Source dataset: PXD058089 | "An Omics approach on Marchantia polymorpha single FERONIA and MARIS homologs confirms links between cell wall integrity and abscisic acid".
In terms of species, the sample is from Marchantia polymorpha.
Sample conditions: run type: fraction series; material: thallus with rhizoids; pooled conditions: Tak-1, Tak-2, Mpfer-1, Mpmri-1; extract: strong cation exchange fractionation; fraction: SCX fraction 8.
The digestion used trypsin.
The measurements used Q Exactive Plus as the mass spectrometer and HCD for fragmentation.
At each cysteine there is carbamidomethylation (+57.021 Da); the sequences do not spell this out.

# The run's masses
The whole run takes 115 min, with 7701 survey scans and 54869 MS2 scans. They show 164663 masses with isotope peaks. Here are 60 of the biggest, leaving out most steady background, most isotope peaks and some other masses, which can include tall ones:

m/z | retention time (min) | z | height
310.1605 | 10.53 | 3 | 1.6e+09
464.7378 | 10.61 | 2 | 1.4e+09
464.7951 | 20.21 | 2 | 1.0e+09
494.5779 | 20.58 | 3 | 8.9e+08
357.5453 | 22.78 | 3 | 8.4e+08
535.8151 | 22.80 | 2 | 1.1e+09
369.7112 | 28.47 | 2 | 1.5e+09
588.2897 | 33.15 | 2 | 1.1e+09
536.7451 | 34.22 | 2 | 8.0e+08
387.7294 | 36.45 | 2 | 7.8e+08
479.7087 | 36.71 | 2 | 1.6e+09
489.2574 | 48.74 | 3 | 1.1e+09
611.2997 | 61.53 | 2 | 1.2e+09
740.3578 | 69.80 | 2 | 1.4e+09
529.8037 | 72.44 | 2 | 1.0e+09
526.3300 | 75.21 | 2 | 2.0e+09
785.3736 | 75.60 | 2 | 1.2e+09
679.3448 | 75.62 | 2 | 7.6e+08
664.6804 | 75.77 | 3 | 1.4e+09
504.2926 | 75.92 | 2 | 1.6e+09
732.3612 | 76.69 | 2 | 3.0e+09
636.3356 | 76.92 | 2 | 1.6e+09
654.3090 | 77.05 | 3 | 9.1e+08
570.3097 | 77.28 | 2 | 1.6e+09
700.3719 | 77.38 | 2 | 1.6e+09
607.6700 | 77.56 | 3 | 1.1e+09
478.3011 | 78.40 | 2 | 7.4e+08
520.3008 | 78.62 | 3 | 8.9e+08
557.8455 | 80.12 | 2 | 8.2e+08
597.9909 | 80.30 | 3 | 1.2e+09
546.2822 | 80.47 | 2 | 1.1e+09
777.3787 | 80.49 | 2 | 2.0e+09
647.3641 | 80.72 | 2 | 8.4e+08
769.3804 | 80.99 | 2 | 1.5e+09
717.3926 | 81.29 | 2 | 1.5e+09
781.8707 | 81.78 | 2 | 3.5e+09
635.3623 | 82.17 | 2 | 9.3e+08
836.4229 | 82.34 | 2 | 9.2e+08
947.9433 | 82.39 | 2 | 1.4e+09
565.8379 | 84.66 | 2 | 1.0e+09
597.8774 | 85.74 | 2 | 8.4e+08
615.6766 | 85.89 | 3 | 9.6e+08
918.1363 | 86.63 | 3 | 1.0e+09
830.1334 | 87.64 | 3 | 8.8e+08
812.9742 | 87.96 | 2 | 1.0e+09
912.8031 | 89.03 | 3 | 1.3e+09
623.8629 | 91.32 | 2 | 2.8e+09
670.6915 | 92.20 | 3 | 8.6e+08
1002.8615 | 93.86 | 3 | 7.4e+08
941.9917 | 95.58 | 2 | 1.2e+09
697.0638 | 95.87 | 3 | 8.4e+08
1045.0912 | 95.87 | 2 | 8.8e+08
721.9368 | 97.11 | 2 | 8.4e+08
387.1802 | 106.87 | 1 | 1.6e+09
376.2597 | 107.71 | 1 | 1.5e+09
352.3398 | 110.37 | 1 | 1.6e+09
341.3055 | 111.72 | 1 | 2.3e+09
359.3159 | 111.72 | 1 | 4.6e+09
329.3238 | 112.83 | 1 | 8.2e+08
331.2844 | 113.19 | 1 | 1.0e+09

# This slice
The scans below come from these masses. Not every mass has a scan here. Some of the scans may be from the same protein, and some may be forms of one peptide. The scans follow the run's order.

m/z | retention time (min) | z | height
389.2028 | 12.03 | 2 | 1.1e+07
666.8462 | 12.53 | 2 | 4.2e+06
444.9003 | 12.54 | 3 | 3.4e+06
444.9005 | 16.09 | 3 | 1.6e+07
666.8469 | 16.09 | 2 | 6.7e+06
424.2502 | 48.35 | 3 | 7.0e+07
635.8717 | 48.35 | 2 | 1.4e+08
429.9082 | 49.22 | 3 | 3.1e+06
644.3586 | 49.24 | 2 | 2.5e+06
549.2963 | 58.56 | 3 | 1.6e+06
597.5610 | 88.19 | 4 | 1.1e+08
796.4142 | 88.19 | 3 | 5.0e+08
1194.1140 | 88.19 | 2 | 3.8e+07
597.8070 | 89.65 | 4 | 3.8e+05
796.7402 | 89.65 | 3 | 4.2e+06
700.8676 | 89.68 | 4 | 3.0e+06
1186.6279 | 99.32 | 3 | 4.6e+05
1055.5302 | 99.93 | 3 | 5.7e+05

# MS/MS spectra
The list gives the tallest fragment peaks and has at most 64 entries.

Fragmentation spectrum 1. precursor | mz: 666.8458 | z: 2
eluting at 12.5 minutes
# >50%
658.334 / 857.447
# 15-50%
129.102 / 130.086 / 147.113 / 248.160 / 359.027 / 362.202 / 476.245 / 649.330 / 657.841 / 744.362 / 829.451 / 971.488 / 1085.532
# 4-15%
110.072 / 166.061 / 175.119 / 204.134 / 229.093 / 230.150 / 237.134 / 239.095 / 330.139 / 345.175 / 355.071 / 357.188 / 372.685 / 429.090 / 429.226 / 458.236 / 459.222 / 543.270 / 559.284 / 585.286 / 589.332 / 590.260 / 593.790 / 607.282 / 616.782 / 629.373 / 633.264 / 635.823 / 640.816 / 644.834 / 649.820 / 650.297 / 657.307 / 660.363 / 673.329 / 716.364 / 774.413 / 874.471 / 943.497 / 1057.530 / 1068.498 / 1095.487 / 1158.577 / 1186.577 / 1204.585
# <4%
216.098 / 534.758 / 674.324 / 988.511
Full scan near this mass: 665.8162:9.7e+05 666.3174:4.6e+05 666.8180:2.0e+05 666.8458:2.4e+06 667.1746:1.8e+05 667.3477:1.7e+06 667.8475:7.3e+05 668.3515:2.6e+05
Annotated peaks:
| m/z | ion |
|---|---|
| 129.102 | y1-18 |
| 130.086 | y1-17 |
| 147.113 | y1 |
| 216.098 | internal TN |
| 229.093 | internal NN |
| 230.150 | y2-18 |
| 248.160 | y2 |
| 330.139 | internal NNT |
| 345.175 | y3-17 |
| 357.188 | b3 |
| 362.202 | y3 |
| 372.685 | b7(2+) |
| 429.226 | b8(2+) |
| 458.236 | b4 |
| 459.222 | y4-17 |
| 476.245 | y4 |
| 534.758 | b10-17(2+) |
| 543.270 | b10(2+) |
| 559.284 | b5 |
| 589.332 | y5 |
| 593.790 | b11(2+) |
| 657.841 | precursor-18(2+) |
| 658.334 | precursor-17(2+) |
| 660.363 | y6 |
| 673.329 | b6 |
| 716.364 | a7 |
| 744.362 | b7 |
| 774.413 | y7 |
| 829.451 | a8 |
| 857.447 | b8 |
| 943.497 | a9 |
| 971.488 | b9 |
| 1057.530 | a10 |
| 1068.498 | b10-17 |
| 1085.532 | b10 |
| 1158.577 | y11-18 |
| 1186.577 | b11 |
Best match: RAETTNALNNTK
Posterior probability: 99%
Protein: ATP synthase subunit b', chloroplastic (AXG93_3911s1640, A0A176W4E8)

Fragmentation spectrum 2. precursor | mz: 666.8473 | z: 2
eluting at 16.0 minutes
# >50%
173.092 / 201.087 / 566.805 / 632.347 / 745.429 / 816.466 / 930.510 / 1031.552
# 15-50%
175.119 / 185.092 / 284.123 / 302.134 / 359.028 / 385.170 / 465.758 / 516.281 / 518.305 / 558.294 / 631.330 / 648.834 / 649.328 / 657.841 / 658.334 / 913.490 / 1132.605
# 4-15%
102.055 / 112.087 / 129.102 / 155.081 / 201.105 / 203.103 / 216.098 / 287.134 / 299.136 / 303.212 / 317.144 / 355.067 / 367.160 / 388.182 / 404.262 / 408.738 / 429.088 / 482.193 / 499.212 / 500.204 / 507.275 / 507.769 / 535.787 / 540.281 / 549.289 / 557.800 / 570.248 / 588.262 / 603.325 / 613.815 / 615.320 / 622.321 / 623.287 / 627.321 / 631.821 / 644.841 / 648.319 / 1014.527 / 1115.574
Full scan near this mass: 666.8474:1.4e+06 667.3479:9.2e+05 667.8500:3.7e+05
Annotated peaks:
| m/z | ion |
|---|---|
| 102.055 | imm. E |
| 112.087 | imm. R-17 |
| 173.092 | a2 |
| 175.119 | y1 |
| 185.092 | internal TT-18 |
| 201.087 | b2 |
| 203.103 | internal TT |
| 216.098 | internal TN |
| 284.123 | b3-18 |
| 287.134 | internal TNA |
| 299.136 | internal TTN-18 |
| 302.134 | b3 |
| 303.212 | y2 |
| 317.144 | internal TTN |
| 385.170 | b4-18 |
| 388.182 | internal TTNA |
| 404.262 | y3 |
| 408.738 | y7(2+) |
| 465.758 | y8(2+) |
| 499.212 | b5-18 |
| 507.275 | y9-18(2+) |
| 507.769 | y9-17(2+) |
| 516.281 | y9(2+) |
| 518.305 | y4 |
| 557.800 | y10-18(2+) |
| 558.294 | y10-17(2+) |
| 566.805 | y10(2+) |
| 570.248 | b6-18 |
| 588.262 | b6 |
| 615.320 | y5-17 |
| 622.321 | y11-18(2+) |
| 631.330 | y11(2+) |
| 632.347 | y5 |
| 657.841 | precursor-18(2+) |
| 658.334 | precursor-17(2+) |
| 745.429 | y6 |
| 816.466 | y7 |
| 913.490 | y8-17 |
| 930.510 | y8 |
| 1014.527 | y9-17 |
| 1031.552 | y9 |
| 1115.574 | y10-17 |
| 1132.605 | y10 |
Best match: AETTNALNNTKR
Posterior probability: 99%
Protein: ATP synthase subunit b', chloroplastic (AXG93_3911s1640, A0A176W4E8)

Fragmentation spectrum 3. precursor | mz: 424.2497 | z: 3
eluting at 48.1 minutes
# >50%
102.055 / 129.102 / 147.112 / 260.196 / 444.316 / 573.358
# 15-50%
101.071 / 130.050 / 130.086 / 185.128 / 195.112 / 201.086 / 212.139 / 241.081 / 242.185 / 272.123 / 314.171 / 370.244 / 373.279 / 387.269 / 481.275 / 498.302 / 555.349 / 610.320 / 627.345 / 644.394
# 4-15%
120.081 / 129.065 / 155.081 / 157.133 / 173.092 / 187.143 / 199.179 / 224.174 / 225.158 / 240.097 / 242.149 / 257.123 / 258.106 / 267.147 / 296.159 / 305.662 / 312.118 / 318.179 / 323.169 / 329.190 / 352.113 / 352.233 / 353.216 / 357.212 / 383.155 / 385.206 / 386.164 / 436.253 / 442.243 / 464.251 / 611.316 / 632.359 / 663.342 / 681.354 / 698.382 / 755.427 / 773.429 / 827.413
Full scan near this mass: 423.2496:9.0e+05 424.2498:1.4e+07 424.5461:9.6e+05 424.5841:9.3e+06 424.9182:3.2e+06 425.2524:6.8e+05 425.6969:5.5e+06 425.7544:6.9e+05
Annotated peaks:
| m/z | ion |
|---|---|
| 101.071 | imm. Q |
| 102.055 | imm. E |
| 129.102 | y1-18 |
| 130.086 | y1-17 |
| 147.112 | y1 |
| 157.133 | internal AI-28 |
| 173.092 | internal EA-28 |
| 185.128 | internal AI |
| 187.143 | y3(2+) |
| 201.086 | internal EA |
| 224.174 | b2-18 |
| 225.158 | b2-17 |
| 240.097 | internal QE-18 |
| 242.149 | internal LQ |
| 242.185 | b2 |
| 257.123 | internal QQ |
| 258.106 | internal QE |
| 260.196 | y2 |
| 272.123 | internal AEA |
| 296.159 | internal EAI-18 |
| 305.662 | b5-17(2+) |
| 314.171 | internal EAI |
| 352.233 | b3-18 |
| 353.216 | b3-17 |
| 370.244 | b3 |
| 373.279 | y3 |
| 385.206 | internal AEAI |
| 386.164 | internal QQE |
| 442.243 | y8-18(2+) |
| 444.316 | y4 |
| 481.275 | b4-17 |
| 498.302 | b4 |
| 555.349 | y5-18 |
| 573.358 | y5 |
| 610.320 | b5-17 |
| 627.345 | b5 |
| 644.394 | y6 |
| 681.354 | b6-17 |
| 698.382 | b6 |
| 755.427 | y7-18 |
| 773.429 | y7 |
Best match: KLQQEAEAIIK
Posterior probability: 99%
Protein: ATP synthase subunit b', chloroplastic (AXG93_3911s1640, A0A176W4E8)

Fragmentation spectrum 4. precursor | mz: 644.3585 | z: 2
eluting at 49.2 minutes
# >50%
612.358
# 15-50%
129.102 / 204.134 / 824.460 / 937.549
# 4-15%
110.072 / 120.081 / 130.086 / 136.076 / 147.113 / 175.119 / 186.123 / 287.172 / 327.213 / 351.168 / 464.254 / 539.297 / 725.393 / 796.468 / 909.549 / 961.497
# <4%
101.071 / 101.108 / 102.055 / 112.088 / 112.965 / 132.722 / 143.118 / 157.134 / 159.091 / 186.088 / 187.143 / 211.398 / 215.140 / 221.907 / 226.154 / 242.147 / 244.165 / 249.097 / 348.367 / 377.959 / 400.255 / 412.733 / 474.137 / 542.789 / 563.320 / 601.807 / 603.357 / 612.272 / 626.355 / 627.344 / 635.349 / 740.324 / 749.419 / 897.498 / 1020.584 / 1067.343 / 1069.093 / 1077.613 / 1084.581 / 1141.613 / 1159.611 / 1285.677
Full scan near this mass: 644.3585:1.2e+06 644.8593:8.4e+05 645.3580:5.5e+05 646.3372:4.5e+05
Annotated peaks:
| m/z | ion |
|---|---|
| 101.108 | imm. K |
| 112.088 | imm. R-17 |
| 129.102 | y1-18 |
| 130.086 | y1-17 |
| 143.118 | a2 |
| 147.113 | y1 |
| 186.123 | y2-18 |
| 204.134 | y2 |
| 287.172 | y3-64 |
| 327.213 | b3 |
| 351.168 | y3 |
| 400.255 | y4-64 |
| 412.733 | b8(2+) |
| 464.254 | y4 |
| 539.297 | b5 |
| 542.789 | b10(2+) |
| 563.320 | y5 |
| 612.358 | precursor-64(2+) |
| 635.349 | precursor-18(2+) |
| 725.393 | b7 |
| 749.419 | y7 |
| 796.468 | a8 |
| 824.460 | b8 |
| 897.498 | y9-64 |
| 909.549 | a9 |
| 937.549 | b9 |
| 961.497 | y9 |
| 1020.584 | b10-64 |
| 1084.581 | b10 |
| 1141.613 | b11 |
Best match: GLRPDSVVLM(ox)GK
Posterior probability: 99%
Protein: 60S acidic ribosomal protein P0 (AXG93_1130s1090, A0A176VJ96)

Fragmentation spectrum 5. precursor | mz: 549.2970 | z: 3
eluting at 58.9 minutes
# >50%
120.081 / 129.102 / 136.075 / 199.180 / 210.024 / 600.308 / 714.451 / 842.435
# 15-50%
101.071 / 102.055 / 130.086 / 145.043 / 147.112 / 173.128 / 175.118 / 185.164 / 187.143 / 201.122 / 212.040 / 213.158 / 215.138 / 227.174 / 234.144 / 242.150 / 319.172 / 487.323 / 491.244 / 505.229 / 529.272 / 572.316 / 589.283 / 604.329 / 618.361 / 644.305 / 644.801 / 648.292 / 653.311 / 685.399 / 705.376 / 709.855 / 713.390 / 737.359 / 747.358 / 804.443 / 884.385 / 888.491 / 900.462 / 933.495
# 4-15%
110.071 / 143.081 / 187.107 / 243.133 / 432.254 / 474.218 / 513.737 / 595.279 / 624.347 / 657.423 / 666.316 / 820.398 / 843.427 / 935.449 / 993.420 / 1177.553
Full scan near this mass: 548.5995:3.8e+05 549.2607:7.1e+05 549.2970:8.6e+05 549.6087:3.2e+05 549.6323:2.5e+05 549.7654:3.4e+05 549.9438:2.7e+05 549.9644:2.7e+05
Annotated peaks:
| m/z | ion |
|---|---|
| 101.071 | imm. Q |
| 102.055 | imm. E |
| 129.102 | y1-18 |
| 130.086 | y1-17 |
| 147.112 | y1 |
| 234.144 | y2 |
| 474.218 | y4-17 |
| 491.244 | y4 |
| 529.272 | b5 |
| 572.316 | a6 |
| 600.308 | b6 |
| 604.329 | y5 |
| 685.399 | a7 |
| 705.376 | y6 |
| 713.390 | b7 |
| 804.443 | y7 |
| 842.435 | b8 |
| 933.495 | y8 |
Best match: RETAAALEVTLQESK
Posterior probability: 99%
Protein: ATP synthase subunit b', chloroplastic (AXG93_3911s1640, A0A176W4E8)
Likely interfering peptide: KPPPGFFEVSQEER (3+, m/z 549.61): y1 175.118, b6 624.347, y5 648.292, y6 747.358, b8 900.462

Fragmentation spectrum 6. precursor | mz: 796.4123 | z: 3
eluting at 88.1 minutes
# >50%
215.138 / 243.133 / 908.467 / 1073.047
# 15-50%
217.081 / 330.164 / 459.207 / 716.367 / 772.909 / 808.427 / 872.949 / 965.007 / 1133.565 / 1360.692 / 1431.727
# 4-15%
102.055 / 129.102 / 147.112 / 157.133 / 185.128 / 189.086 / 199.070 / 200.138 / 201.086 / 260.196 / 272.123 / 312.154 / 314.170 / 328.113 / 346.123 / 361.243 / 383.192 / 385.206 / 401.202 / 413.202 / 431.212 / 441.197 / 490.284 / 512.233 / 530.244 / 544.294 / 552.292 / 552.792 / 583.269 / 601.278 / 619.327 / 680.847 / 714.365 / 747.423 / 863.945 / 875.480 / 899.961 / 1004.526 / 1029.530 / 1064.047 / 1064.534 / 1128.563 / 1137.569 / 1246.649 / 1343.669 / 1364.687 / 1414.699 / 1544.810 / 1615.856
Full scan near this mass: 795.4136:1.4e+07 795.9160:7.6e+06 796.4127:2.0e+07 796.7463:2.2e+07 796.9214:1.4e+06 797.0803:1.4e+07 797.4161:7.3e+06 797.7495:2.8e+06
Annotated peaks:
| m/z | ion |
|---|---|
| 102.055 | imm. E |
| 129.102 | y1-18 |
| 147.112 | y1 |
| 157.133 | internal LA-28 |
| 185.128 | internal LA |
| 189.086 | internal ES-28 |
| 199.070 | internal ES-18 |
| 201.086 | internal AE |
| 215.138 | a2 |
| 217.081 | internal ES |
| 243.133 | b2 |
| 260.196 | y2 |
| 272.123 | internal AEA |
| 312.154 | b3-18 |
| 314.170 | internal ELA |
| 328.113 | internal ESE-18 |
| 330.164 | b3 |
| 346.123 | internal ESE |
| 361.243 | y3 |
| 385.206 | internal LAEA |
| 401.202 | internal SELA |
| 431.212 | a4 |
| 441.197 | b4-18 |
| 459.207 | b4 |
| 490.284 | y4 |
| 619.327 | y5 |
| 680.847 | y11(2+) |
| 716.367 | y12(2+) |
| 747.423 | y6 |
| 772.909 | y13(2+) |
| 808.427 | y14(2+) |
| 863.945 | y15-18(2+) |
| 872.949 | y15(2+) |
| 875.480 | y7 |
| 899.961 | y16-17(2+) |
| 908.467 | y16(2+) |
| 965.007 | y17(2+) |
| 1004.526 | y8 |
| 1029.530 | y18(2+) |
| 1064.047 | y19-18(2+) |
| 1073.047 | y19(2+) |
| 1128.563 | y20-18(2+) |
| 1133.565 | y9 |
| 1137.569 | y20(2+) |
| 1246.649 | y10 |
| 1343.669 | y11-17 |
| 1360.692 | y11 |
| 1414.699 | y12-17 |
| 1431.727 | y12 |
| 1544.810 | y13 |
| 1615.856 | y14 |
Best match: IESELAEALANLEEQKEETLK
Posterior probability: 99%
Protein: ATP synthase subunit b', chloroplastic (AXG93_3911s1640, A0A176W4E8)

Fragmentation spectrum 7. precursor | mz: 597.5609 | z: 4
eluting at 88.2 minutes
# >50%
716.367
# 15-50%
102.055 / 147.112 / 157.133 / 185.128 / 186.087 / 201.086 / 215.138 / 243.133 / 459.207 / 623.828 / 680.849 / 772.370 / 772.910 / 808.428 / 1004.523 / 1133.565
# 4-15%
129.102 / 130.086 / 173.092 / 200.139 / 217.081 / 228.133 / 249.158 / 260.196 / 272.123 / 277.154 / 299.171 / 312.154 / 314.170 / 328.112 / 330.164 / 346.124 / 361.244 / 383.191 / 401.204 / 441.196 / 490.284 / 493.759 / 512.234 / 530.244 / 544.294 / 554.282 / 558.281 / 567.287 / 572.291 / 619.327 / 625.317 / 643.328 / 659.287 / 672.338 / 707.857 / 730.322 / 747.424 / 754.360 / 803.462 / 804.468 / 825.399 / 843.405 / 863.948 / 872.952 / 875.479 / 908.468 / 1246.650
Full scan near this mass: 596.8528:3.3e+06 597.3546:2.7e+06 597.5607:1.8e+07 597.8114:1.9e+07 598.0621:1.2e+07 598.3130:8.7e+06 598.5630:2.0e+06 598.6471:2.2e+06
The same neutral mass as scan 6, in a different charge state and at about the same time. Recurring here: that scan's y9, y10, y11(2+), y12(2+), y13(2+), y14(2+), y15(2+) and y16(2+).
Annotated peaks:
| m/z | ion |
|---|---|
| 102.055 | imm. E |
| 129.102 | y1-18 |
| 130.086 | y1-17 |
| 147.112 | y1 |
| 157.133 | internal LA-28 |
| 173.092 | internal AE-28 |
| 185.128 | internal LA |
| 186.087 | internal AN |
| 200.139 | internal NL-28 |
| 201.086 | internal AE |
| 215.138 | a2 |
| 217.081 | internal ES |
| 228.133 | internal NL |
| 243.133 | b2 |
| 260.196 | y2 |
| 272.123 | internal AEA |
| 299.171 | internal LAN |
| 312.154 | b3-18 |
| 314.170 | internal ELA |
| 328.112 | internal ESE-18 |
| 330.164 | b3 |
| 346.124 | internal ESE |
| 361.244 | y3 |
| 401.204 | internal SELA |
| 441.196 | b4-18 |
| 459.207 | b4 |
| 490.284 | y4 |
| 493.759 | y8-18(2+) |
| 544.294 | a5 |
| 554.282 | b5-18 |
| 558.281 | y9-18(2+) |
| 567.287 | y9(2+) |
| 572.291 | b5 |
| 619.327 | y5 |
| 623.828 | y10(2+) |
| 625.317 | b6-18 |
| 643.328 | b6 |
| 672.338 | y11-17(2+) |
| 680.849 | y11(2+) |
| 707.857 | y12-17(2+) |
| 716.367 | y12(2+) |
| 747.424 | y6 |
| 754.360 | b7-18 |
| 772.370 | b7 |
| 772.910 | y13(2+) |
| 808.428 | y14(2+) |
| 825.399 | b8-18 |
| 843.405 | b8 |
| 863.948 | y15-18(2+) |
| 872.952 | y15(2+) |
| 875.479 | y7 |
| 908.468 | y16(2+) |
| 1004.523 | y8 |
| 1133.565 | y9 |
| 1246.650 | y10 |
Best match: IESELAEALANLEEQKEETLK
Posterior probability: 99%
Protein: ATP synthase subunit b', chloroplastic (AXG93_3911s1640, A0A176W4E8)

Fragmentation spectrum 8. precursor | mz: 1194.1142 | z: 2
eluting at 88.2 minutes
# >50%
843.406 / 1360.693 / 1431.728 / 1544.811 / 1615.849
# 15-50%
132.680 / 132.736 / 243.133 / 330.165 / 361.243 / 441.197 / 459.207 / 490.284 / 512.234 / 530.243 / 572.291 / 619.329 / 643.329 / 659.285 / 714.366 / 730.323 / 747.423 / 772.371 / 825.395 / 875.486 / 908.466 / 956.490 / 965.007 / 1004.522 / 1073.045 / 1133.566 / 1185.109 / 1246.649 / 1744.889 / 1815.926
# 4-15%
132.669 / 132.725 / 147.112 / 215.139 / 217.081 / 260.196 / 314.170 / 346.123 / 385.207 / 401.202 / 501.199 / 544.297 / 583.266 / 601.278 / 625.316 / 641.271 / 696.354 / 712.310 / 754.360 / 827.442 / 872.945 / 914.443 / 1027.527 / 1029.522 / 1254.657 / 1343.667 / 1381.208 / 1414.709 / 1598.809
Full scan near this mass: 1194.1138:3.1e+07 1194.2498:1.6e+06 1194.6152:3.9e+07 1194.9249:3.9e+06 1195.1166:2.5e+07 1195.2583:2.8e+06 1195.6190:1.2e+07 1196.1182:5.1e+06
The same neutral mass as scan 7, in a different charge state and at about the same time. The peaks in common include scan 7's y5, y6, y7, y8, y9, y10, y15(2+) and y16(2+).
Annotated peaks:
| m/z | ion |
|---|---|
| 147.112 | y1 |
| 215.139 | a2 |
| 217.081 | internal ES |
| 243.133 | b2 |
| 260.196 | y2 |
| 314.170 | internal ELA |
| 330.165 | b3 |
| 346.123 | internal ESE |
| 361.243 | y3 |
| 385.207 | internal LAEA |
| 401.202 | internal SELA |
| 441.197 | b4-18 |
| 459.207 | b4 |
| 490.284 | y4 |
| 544.297 | a5 |
| 572.291 | b5 |
| 619.329 | y5 |
| 625.316 | b6-18 |
| 643.329 | b6 |
| 747.423 | y6 |
| 754.360 | b7-18 |
| 772.371 | b7 |
| 825.395 | b8-18 |
| 843.406 | b8 |
| 872.945 | y15(2+) |
| 875.486 | y7 |
| 908.466 | y16(2+) |
| 956.490 | b9 |
| 965.007 | y17(2+) |
| 1004.522 | y8 |
| 1027.527 | b10 |
| 1029.522 | y18(2+) |
| 1073.045 | y19(2+) |
| 1133.566 | y9 |
| 1185.109 | precursor-18(2+) |
| 1246.649 | y10 |
| 1254.657 | b12 |
| 1343.667 | y11-17 |
| 1360.693 | y11 |
| 1414.709 | y12-17 |
| 1431.728 | y12 |
| 1544.811 | y13 |
| 1598.809 | y14-17 |
| 1615.849 | y14 |
| 1744.889 | y15 |
| 1815.926 | y16 |
Best match: IESELAEALANLEEQKEETLK
Posterior probability: 99%
Protein: ATP synthase subunit b', chloroplastic (AXG93_3911s1640, A0A176W4E8)

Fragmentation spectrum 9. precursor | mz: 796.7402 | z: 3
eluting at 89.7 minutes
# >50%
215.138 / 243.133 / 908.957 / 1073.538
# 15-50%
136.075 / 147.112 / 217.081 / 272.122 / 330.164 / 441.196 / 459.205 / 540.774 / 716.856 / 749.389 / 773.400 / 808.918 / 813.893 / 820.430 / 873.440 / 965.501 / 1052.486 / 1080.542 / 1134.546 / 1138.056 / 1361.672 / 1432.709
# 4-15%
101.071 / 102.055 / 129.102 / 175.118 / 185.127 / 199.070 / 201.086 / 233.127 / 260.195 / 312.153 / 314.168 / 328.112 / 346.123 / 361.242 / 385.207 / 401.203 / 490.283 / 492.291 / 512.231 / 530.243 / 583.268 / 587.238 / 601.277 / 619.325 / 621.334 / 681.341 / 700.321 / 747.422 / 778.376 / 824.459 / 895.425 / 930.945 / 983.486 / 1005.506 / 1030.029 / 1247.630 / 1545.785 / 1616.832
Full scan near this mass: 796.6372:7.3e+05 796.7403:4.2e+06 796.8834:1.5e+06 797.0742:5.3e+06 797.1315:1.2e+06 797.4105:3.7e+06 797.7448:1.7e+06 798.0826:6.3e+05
Against scan 6, the neutral mass is about 0.98 Da heavier. Recurring here: that scan's b3, b4, y1, y2, y3, y4, y5 and y6. Shifted by that mass, divided by the ion's charge: scan 6's y8 to 1005.506, y9 to 1134.546, y10 to 1247.630, y11 to 1361.672, y11(2+) to 681.341.
Annotated peaks:
| m/z | ion |
|---|---|
| 102.055 | imm. E |
| 129.102 | y1-18 |
| 147.112 | y1 |
| 185.127 | internal LA |
| 199.070 | internal ES-18 |
| 201.086 | internal AE |
| 215.138 | a2 |
| 217.081 | internal ES |
| 243.133 | b2 |
| 260.195 | y2 |
| 272.122 | internal AEA |
| 312.153 | b3-18 |
| 314.168 | internal ELA |
| 328.112 | internal ESE-18 |
| 330.164 | b3 |
| 346.123 | internal ESE |
| 361.242 | y3 |
| 385.207 | internal LAEA |
| 401.203 | internal SELA |
| 441.196 | b4-18 |
| 459.205 | b4 |
| 490.283 | y4 |
| 619.325 | y5 |
| 681.341 | y11(2+) |
| 716.856 | y12(2+) |
| 747.422 | y6 |
| 773.400 | y13(2+) |
| 808.918 | y14(2+) |
| 873.440 | y15(2+) |
| 908.957 | y16(2+) |
| 965.501 | y17(2+) |
| 1005.506 | y8 |
| 1030.029 | y18(2+) |
| 1073.538 | y19(2+) |
| 1134.546 | y9 |
| 1138.056 | y20(2+) |
| 1247.630 | y10 |
| 1361.672 | y11 |
| 1432.709 | y12 |
| 1545.785 | y13 |
| 1616.832 | y14 |
Best match: IESELAEALANLEEQ(deam)KEETLK
Posterior probability: 98%
Protein: ATP synthase subunit b', chloroplastic (AXG93_3911s1640, A0A176W4E8)

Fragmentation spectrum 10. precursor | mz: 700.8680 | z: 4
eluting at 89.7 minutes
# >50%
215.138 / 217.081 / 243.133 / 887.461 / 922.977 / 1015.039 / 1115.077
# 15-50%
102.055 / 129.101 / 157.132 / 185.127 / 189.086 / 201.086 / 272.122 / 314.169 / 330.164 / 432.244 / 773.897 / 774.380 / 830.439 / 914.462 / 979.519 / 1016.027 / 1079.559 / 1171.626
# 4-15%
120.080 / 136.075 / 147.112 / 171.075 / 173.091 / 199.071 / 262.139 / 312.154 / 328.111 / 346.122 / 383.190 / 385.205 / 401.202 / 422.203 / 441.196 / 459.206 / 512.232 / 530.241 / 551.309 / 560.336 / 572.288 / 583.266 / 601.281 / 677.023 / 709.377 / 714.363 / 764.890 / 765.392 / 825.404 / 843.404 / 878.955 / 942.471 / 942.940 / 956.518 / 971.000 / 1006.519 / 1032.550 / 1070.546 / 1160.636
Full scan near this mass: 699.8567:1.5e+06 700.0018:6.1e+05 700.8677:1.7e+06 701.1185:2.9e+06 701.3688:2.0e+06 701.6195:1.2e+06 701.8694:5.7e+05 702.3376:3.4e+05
Against scan 6, this peptide measures about 413.23 Da heavier. The peaks in common include that scan's b2, b3, b4 and y1. Moved by the same mass, divided by the ion's charge: scan 6's y5 to 1032.550 (y9 here), y6 to 1160.636 (y10 here), y11(2+) to 887.461 (y15(2+) here), y12(2+) to 922.977 (y16(2+) here), y13(2+) to 979.519 (y17(2+) here).
Annotated peaks:
| m/z | ion |
|---|---|
| 102.055 | imm. E |
| 129.101 | y1-18 |
| 147.112 | y1 |
| 157.132 | internal LA-28 |
| 173.091 | internal AE-28 |
| 185.127 | internal LA |
| 189.086 | internal ES-28 |
| 199.071 | internal ES-18 |
| 201.086 | internal AE |
| 215.138 | a2 |
| 217.081 | internal ES |
| 243.133 | b2 |
| 262.139 | y2 |
| 272.122 | internal AEA |
| 312.154 | b3-18 |
| 314.169 | internal ELA |
| 328.111 | internal ESE-18 |
| 330.164 | b3 |
| 346.122 | internal ESE |
| 385.205 | internal LAEA |
| 401.202 | internal SELA |
| 432.244 | y4 |
| 441.196 | b4-18 |
| 459.206 | b4 |
| 560.336 | y5 |
| 572.288 | b5 |
| 677.023 | y18(3+) |
| 709.377 | y12(2+) |
| 764.890 | y13-18(2+) |
| 765.392 | y13-18(2+) 13C |
| 773.897 | y13(2+) |
| 830.439 | y14(2+) |
| 843.404 | b8 |
| 887.461 | y15(2+) |
| 914.462 | y16-17(2+) |
| 922.977 | y16(2+) |
| 971.000 | y17-17(2+) |
| 979.519 | y17(2+) |
| 1006.519 | y18-17(2+) |
| 1015.039 | y18(2+) |
| 1032.550 | y9 |
| 1070.546 | y19-18(2+) |
| 1079.559 | y19(2+) |
| 1115.077 | y20(2+) |
| 1160.636 | y10 |
| 1171.626 | y21(2+) |
Best match: IESELAEALANLEEQKEETLKGLDK
Posterior probability: 99%
Protein: ATP synthase subunit b', chloroplastic (AXG93_3911s1640, A0A176W4E8)

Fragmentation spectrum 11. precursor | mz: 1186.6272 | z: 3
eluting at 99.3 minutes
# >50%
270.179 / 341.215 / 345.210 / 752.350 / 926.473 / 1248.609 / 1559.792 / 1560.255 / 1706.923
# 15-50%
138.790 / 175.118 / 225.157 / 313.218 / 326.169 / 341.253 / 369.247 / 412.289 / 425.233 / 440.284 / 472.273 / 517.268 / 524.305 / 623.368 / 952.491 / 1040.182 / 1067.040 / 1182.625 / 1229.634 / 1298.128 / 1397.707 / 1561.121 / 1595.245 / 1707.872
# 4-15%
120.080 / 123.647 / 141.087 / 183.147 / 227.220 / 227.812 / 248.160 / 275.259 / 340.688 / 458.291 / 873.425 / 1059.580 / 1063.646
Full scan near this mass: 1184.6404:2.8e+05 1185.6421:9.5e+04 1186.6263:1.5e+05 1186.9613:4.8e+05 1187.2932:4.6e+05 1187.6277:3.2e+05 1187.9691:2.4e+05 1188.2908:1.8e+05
Annotated peaks:
| m/z | ion |
|---|---|
| 120.080 | imm. F |
| 248.160 | y2 |
| 270.179 | b3 |
| 326.169 | internal PID |
| 341.215 | internal QVL |
| 341.253 | a4 |
| 345.210 | y3 |
| 369.247 | b4 |
| 412.289 | a5 |
| 425.233 | internal PIDV |
| 440.284 | b5 |
| 458.291 | y4 |
| 524.305 | internal PIDVV |
| 623.368 | internal PIDVVV |
| 1248.609 | y23(2+) |
| 1298.128 | y24(2+) |
| 1559.792 | y29(2+) |
| 1706.923 | y15 |
Best match: VGLVAPIDVVVPPGNTGLDPSQTSFFQVLNIPTK + a potassium ion in place of a proton (+37.956 Da) (site open)
Posterior probability: 40%
Protein: 60S acidic ribosomal protein P0 (AXG93_1130s1090, A0A176VJ96), if the peptide is right

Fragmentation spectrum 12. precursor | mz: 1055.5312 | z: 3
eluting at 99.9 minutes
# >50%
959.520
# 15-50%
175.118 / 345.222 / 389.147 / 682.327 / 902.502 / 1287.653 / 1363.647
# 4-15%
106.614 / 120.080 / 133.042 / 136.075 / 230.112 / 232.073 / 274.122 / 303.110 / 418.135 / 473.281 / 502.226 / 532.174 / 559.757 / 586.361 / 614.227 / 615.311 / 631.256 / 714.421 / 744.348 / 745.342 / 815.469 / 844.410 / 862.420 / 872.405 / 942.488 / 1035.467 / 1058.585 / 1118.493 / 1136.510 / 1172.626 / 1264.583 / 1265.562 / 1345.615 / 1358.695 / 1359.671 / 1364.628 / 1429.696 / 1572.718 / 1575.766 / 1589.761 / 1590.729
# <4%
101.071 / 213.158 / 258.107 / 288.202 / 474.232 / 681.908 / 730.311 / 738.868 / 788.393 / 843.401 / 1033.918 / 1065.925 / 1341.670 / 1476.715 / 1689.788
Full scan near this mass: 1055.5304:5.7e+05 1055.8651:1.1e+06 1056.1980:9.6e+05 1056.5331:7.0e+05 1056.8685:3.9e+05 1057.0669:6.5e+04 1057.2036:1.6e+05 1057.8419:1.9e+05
Annotated peaks:
| m/z | ion |
|---|---|
| 101.071 | imm. Q |
| 133.042 | imm. C(cam) |
| 136.075 | imm. Y |
| 175.118 | y1 |
| 213.158 | internal VL |
| 230.112 | internal TQ |
| 232.073 | internal CA |
| 258.107 | internal EQ |
| 274.122 | b2 |
| 288.202 | y2 |
| 303.110 | internal CAA |
| 345.222 | y3 |
| 389.147 | b3 |
| 418.135 | internal CAAD |
| 473.281 | y4 |
| 474.232 | a4 |
| 502.226 | b4 |
| 586.361 | y5 |
| 615.311 | b5 |
| 714.421 | y6 |
| 744.348 | b6 |
| 815.469 | y7 |
| 872.405 | b7 |
| 902.502 | y8 |
| 942.488 | y9-17 |
| 959.520 | y9 |
| 1035.467 | b8 |
| 1058.585 | y10 |
| 1118.493 | b9-18 |
| 1136.510 | b9 |
| 1172.626 | y11 |
| 1264.583 | b10 |
| 1287.653 | y12 |
| 1341.670 | y13-17 |
| 1345.615 | b11-18 |
| 1358.695 | y13 |
| 1363.647 | b11 |
| 1476.715 | b12 |
| 1572.718 | y15-17 |
| 1589.761 | y15 |
Best match: LCDLLEQYTQVLVCAADNVGSTQLQGIR
Posterior probability: 99%
Protein: 60S acidic ribosomal protein P0 (AXG93_1130s1090, A0A176VJ96)

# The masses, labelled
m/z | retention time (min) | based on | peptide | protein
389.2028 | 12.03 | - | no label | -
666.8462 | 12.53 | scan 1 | RAETTNALNNTK | ATP synthase subunit b', chloroplastic (A0A176W4E8)
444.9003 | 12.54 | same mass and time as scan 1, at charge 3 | RAETTNALNNTK | ATP synthase subunit b', chloroplastic (A0A176W4E8)
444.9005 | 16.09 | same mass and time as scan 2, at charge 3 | AETTNALNNTKR | ATP synthase subunit b', chloroplastic (A0A176W4E8)
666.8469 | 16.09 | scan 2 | AETTNALNNTKR | ATP synthase subunit b', chloroplastic (A0A176W4E8)
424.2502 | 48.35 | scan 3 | KLQQEAEAIIK | ATP synthase subunit b', chloroplastic (A0A176W4E8)
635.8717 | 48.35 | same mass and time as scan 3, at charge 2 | KLQQEAEAIIK | ATP synthase subunit b', chloroplastic (A0A176W4E8)
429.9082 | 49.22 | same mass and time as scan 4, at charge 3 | GLRPDSVVLM(ox)GK | 60S acidic ribosomal protein P0 (A0A176VJ96)
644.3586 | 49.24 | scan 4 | GLRPDSVVLM(ox)GK | 60S acidic ribosomal protein P0 (A0A176VJ96)
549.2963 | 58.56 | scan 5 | RETAAALEVTLQESK | ATP synthase subunit b', chloroplastic (A0A176W4E8)
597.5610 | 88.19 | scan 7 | IESELAEALANLEEQKEETLK | ATP synthase subunit b', chloroplastic (A0A176W4E8)
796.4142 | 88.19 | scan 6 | IESELAEALANLEEQKEETLK | ATP synthase subunit b', chloroplastic (A0A176W4E8)
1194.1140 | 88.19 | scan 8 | IESELAEALANLEEQKEETLK | ATP synthase subunit b', chloroplastic (A0A176W4E8)
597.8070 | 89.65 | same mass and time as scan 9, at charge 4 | IESELAEALANLEEQ(deam)KEETLK | ATP synthase subunit b', chloroplastic (A0A176W4E8)
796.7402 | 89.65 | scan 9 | IESELAEALANLEEQ(deam)KEETLK | ATP synthase subunit b', chloroplastic (A0A176W4E8)
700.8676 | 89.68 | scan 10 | IESELAEALANLEEQKEETLKGLDK | ATP synthase subunit b', chloroplastic (A0A176W4E8)
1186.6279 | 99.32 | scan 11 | VGLVAPIDVVVPPGNTGLDPSQTSFFQVLNIPTK with a potassium ion in place of a proton (+37.956 Da) (unlocalised) (only a guess) | 60S acidic ribosomal protein P0 (A0A176VJ96), if the peptide is right
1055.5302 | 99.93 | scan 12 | LCDLLEQYTQVLVCAADNVGSTQLQGIR | 60S acidic ribosomal protein P0 (A0A176VJ96)

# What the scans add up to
- Scans 1, 2, 3, 5, 6, 7, 8, 9 and 10: 6 peptides of ATP synthase subunit b', chloroplastic (AXG93_3911s1640, A0A176W4E8). These scans cover residues 244-254, 257-283 and 286-310 of its 328 residues.
- Scans 4 and 12: 2 peptides of 60S acidic ribosomal protein P0 (AXG93_1130s1090, A0A176VJ96). These scans cover residues 18-45 and 47-58 of its 324 residues. Scan 11 may belong here too.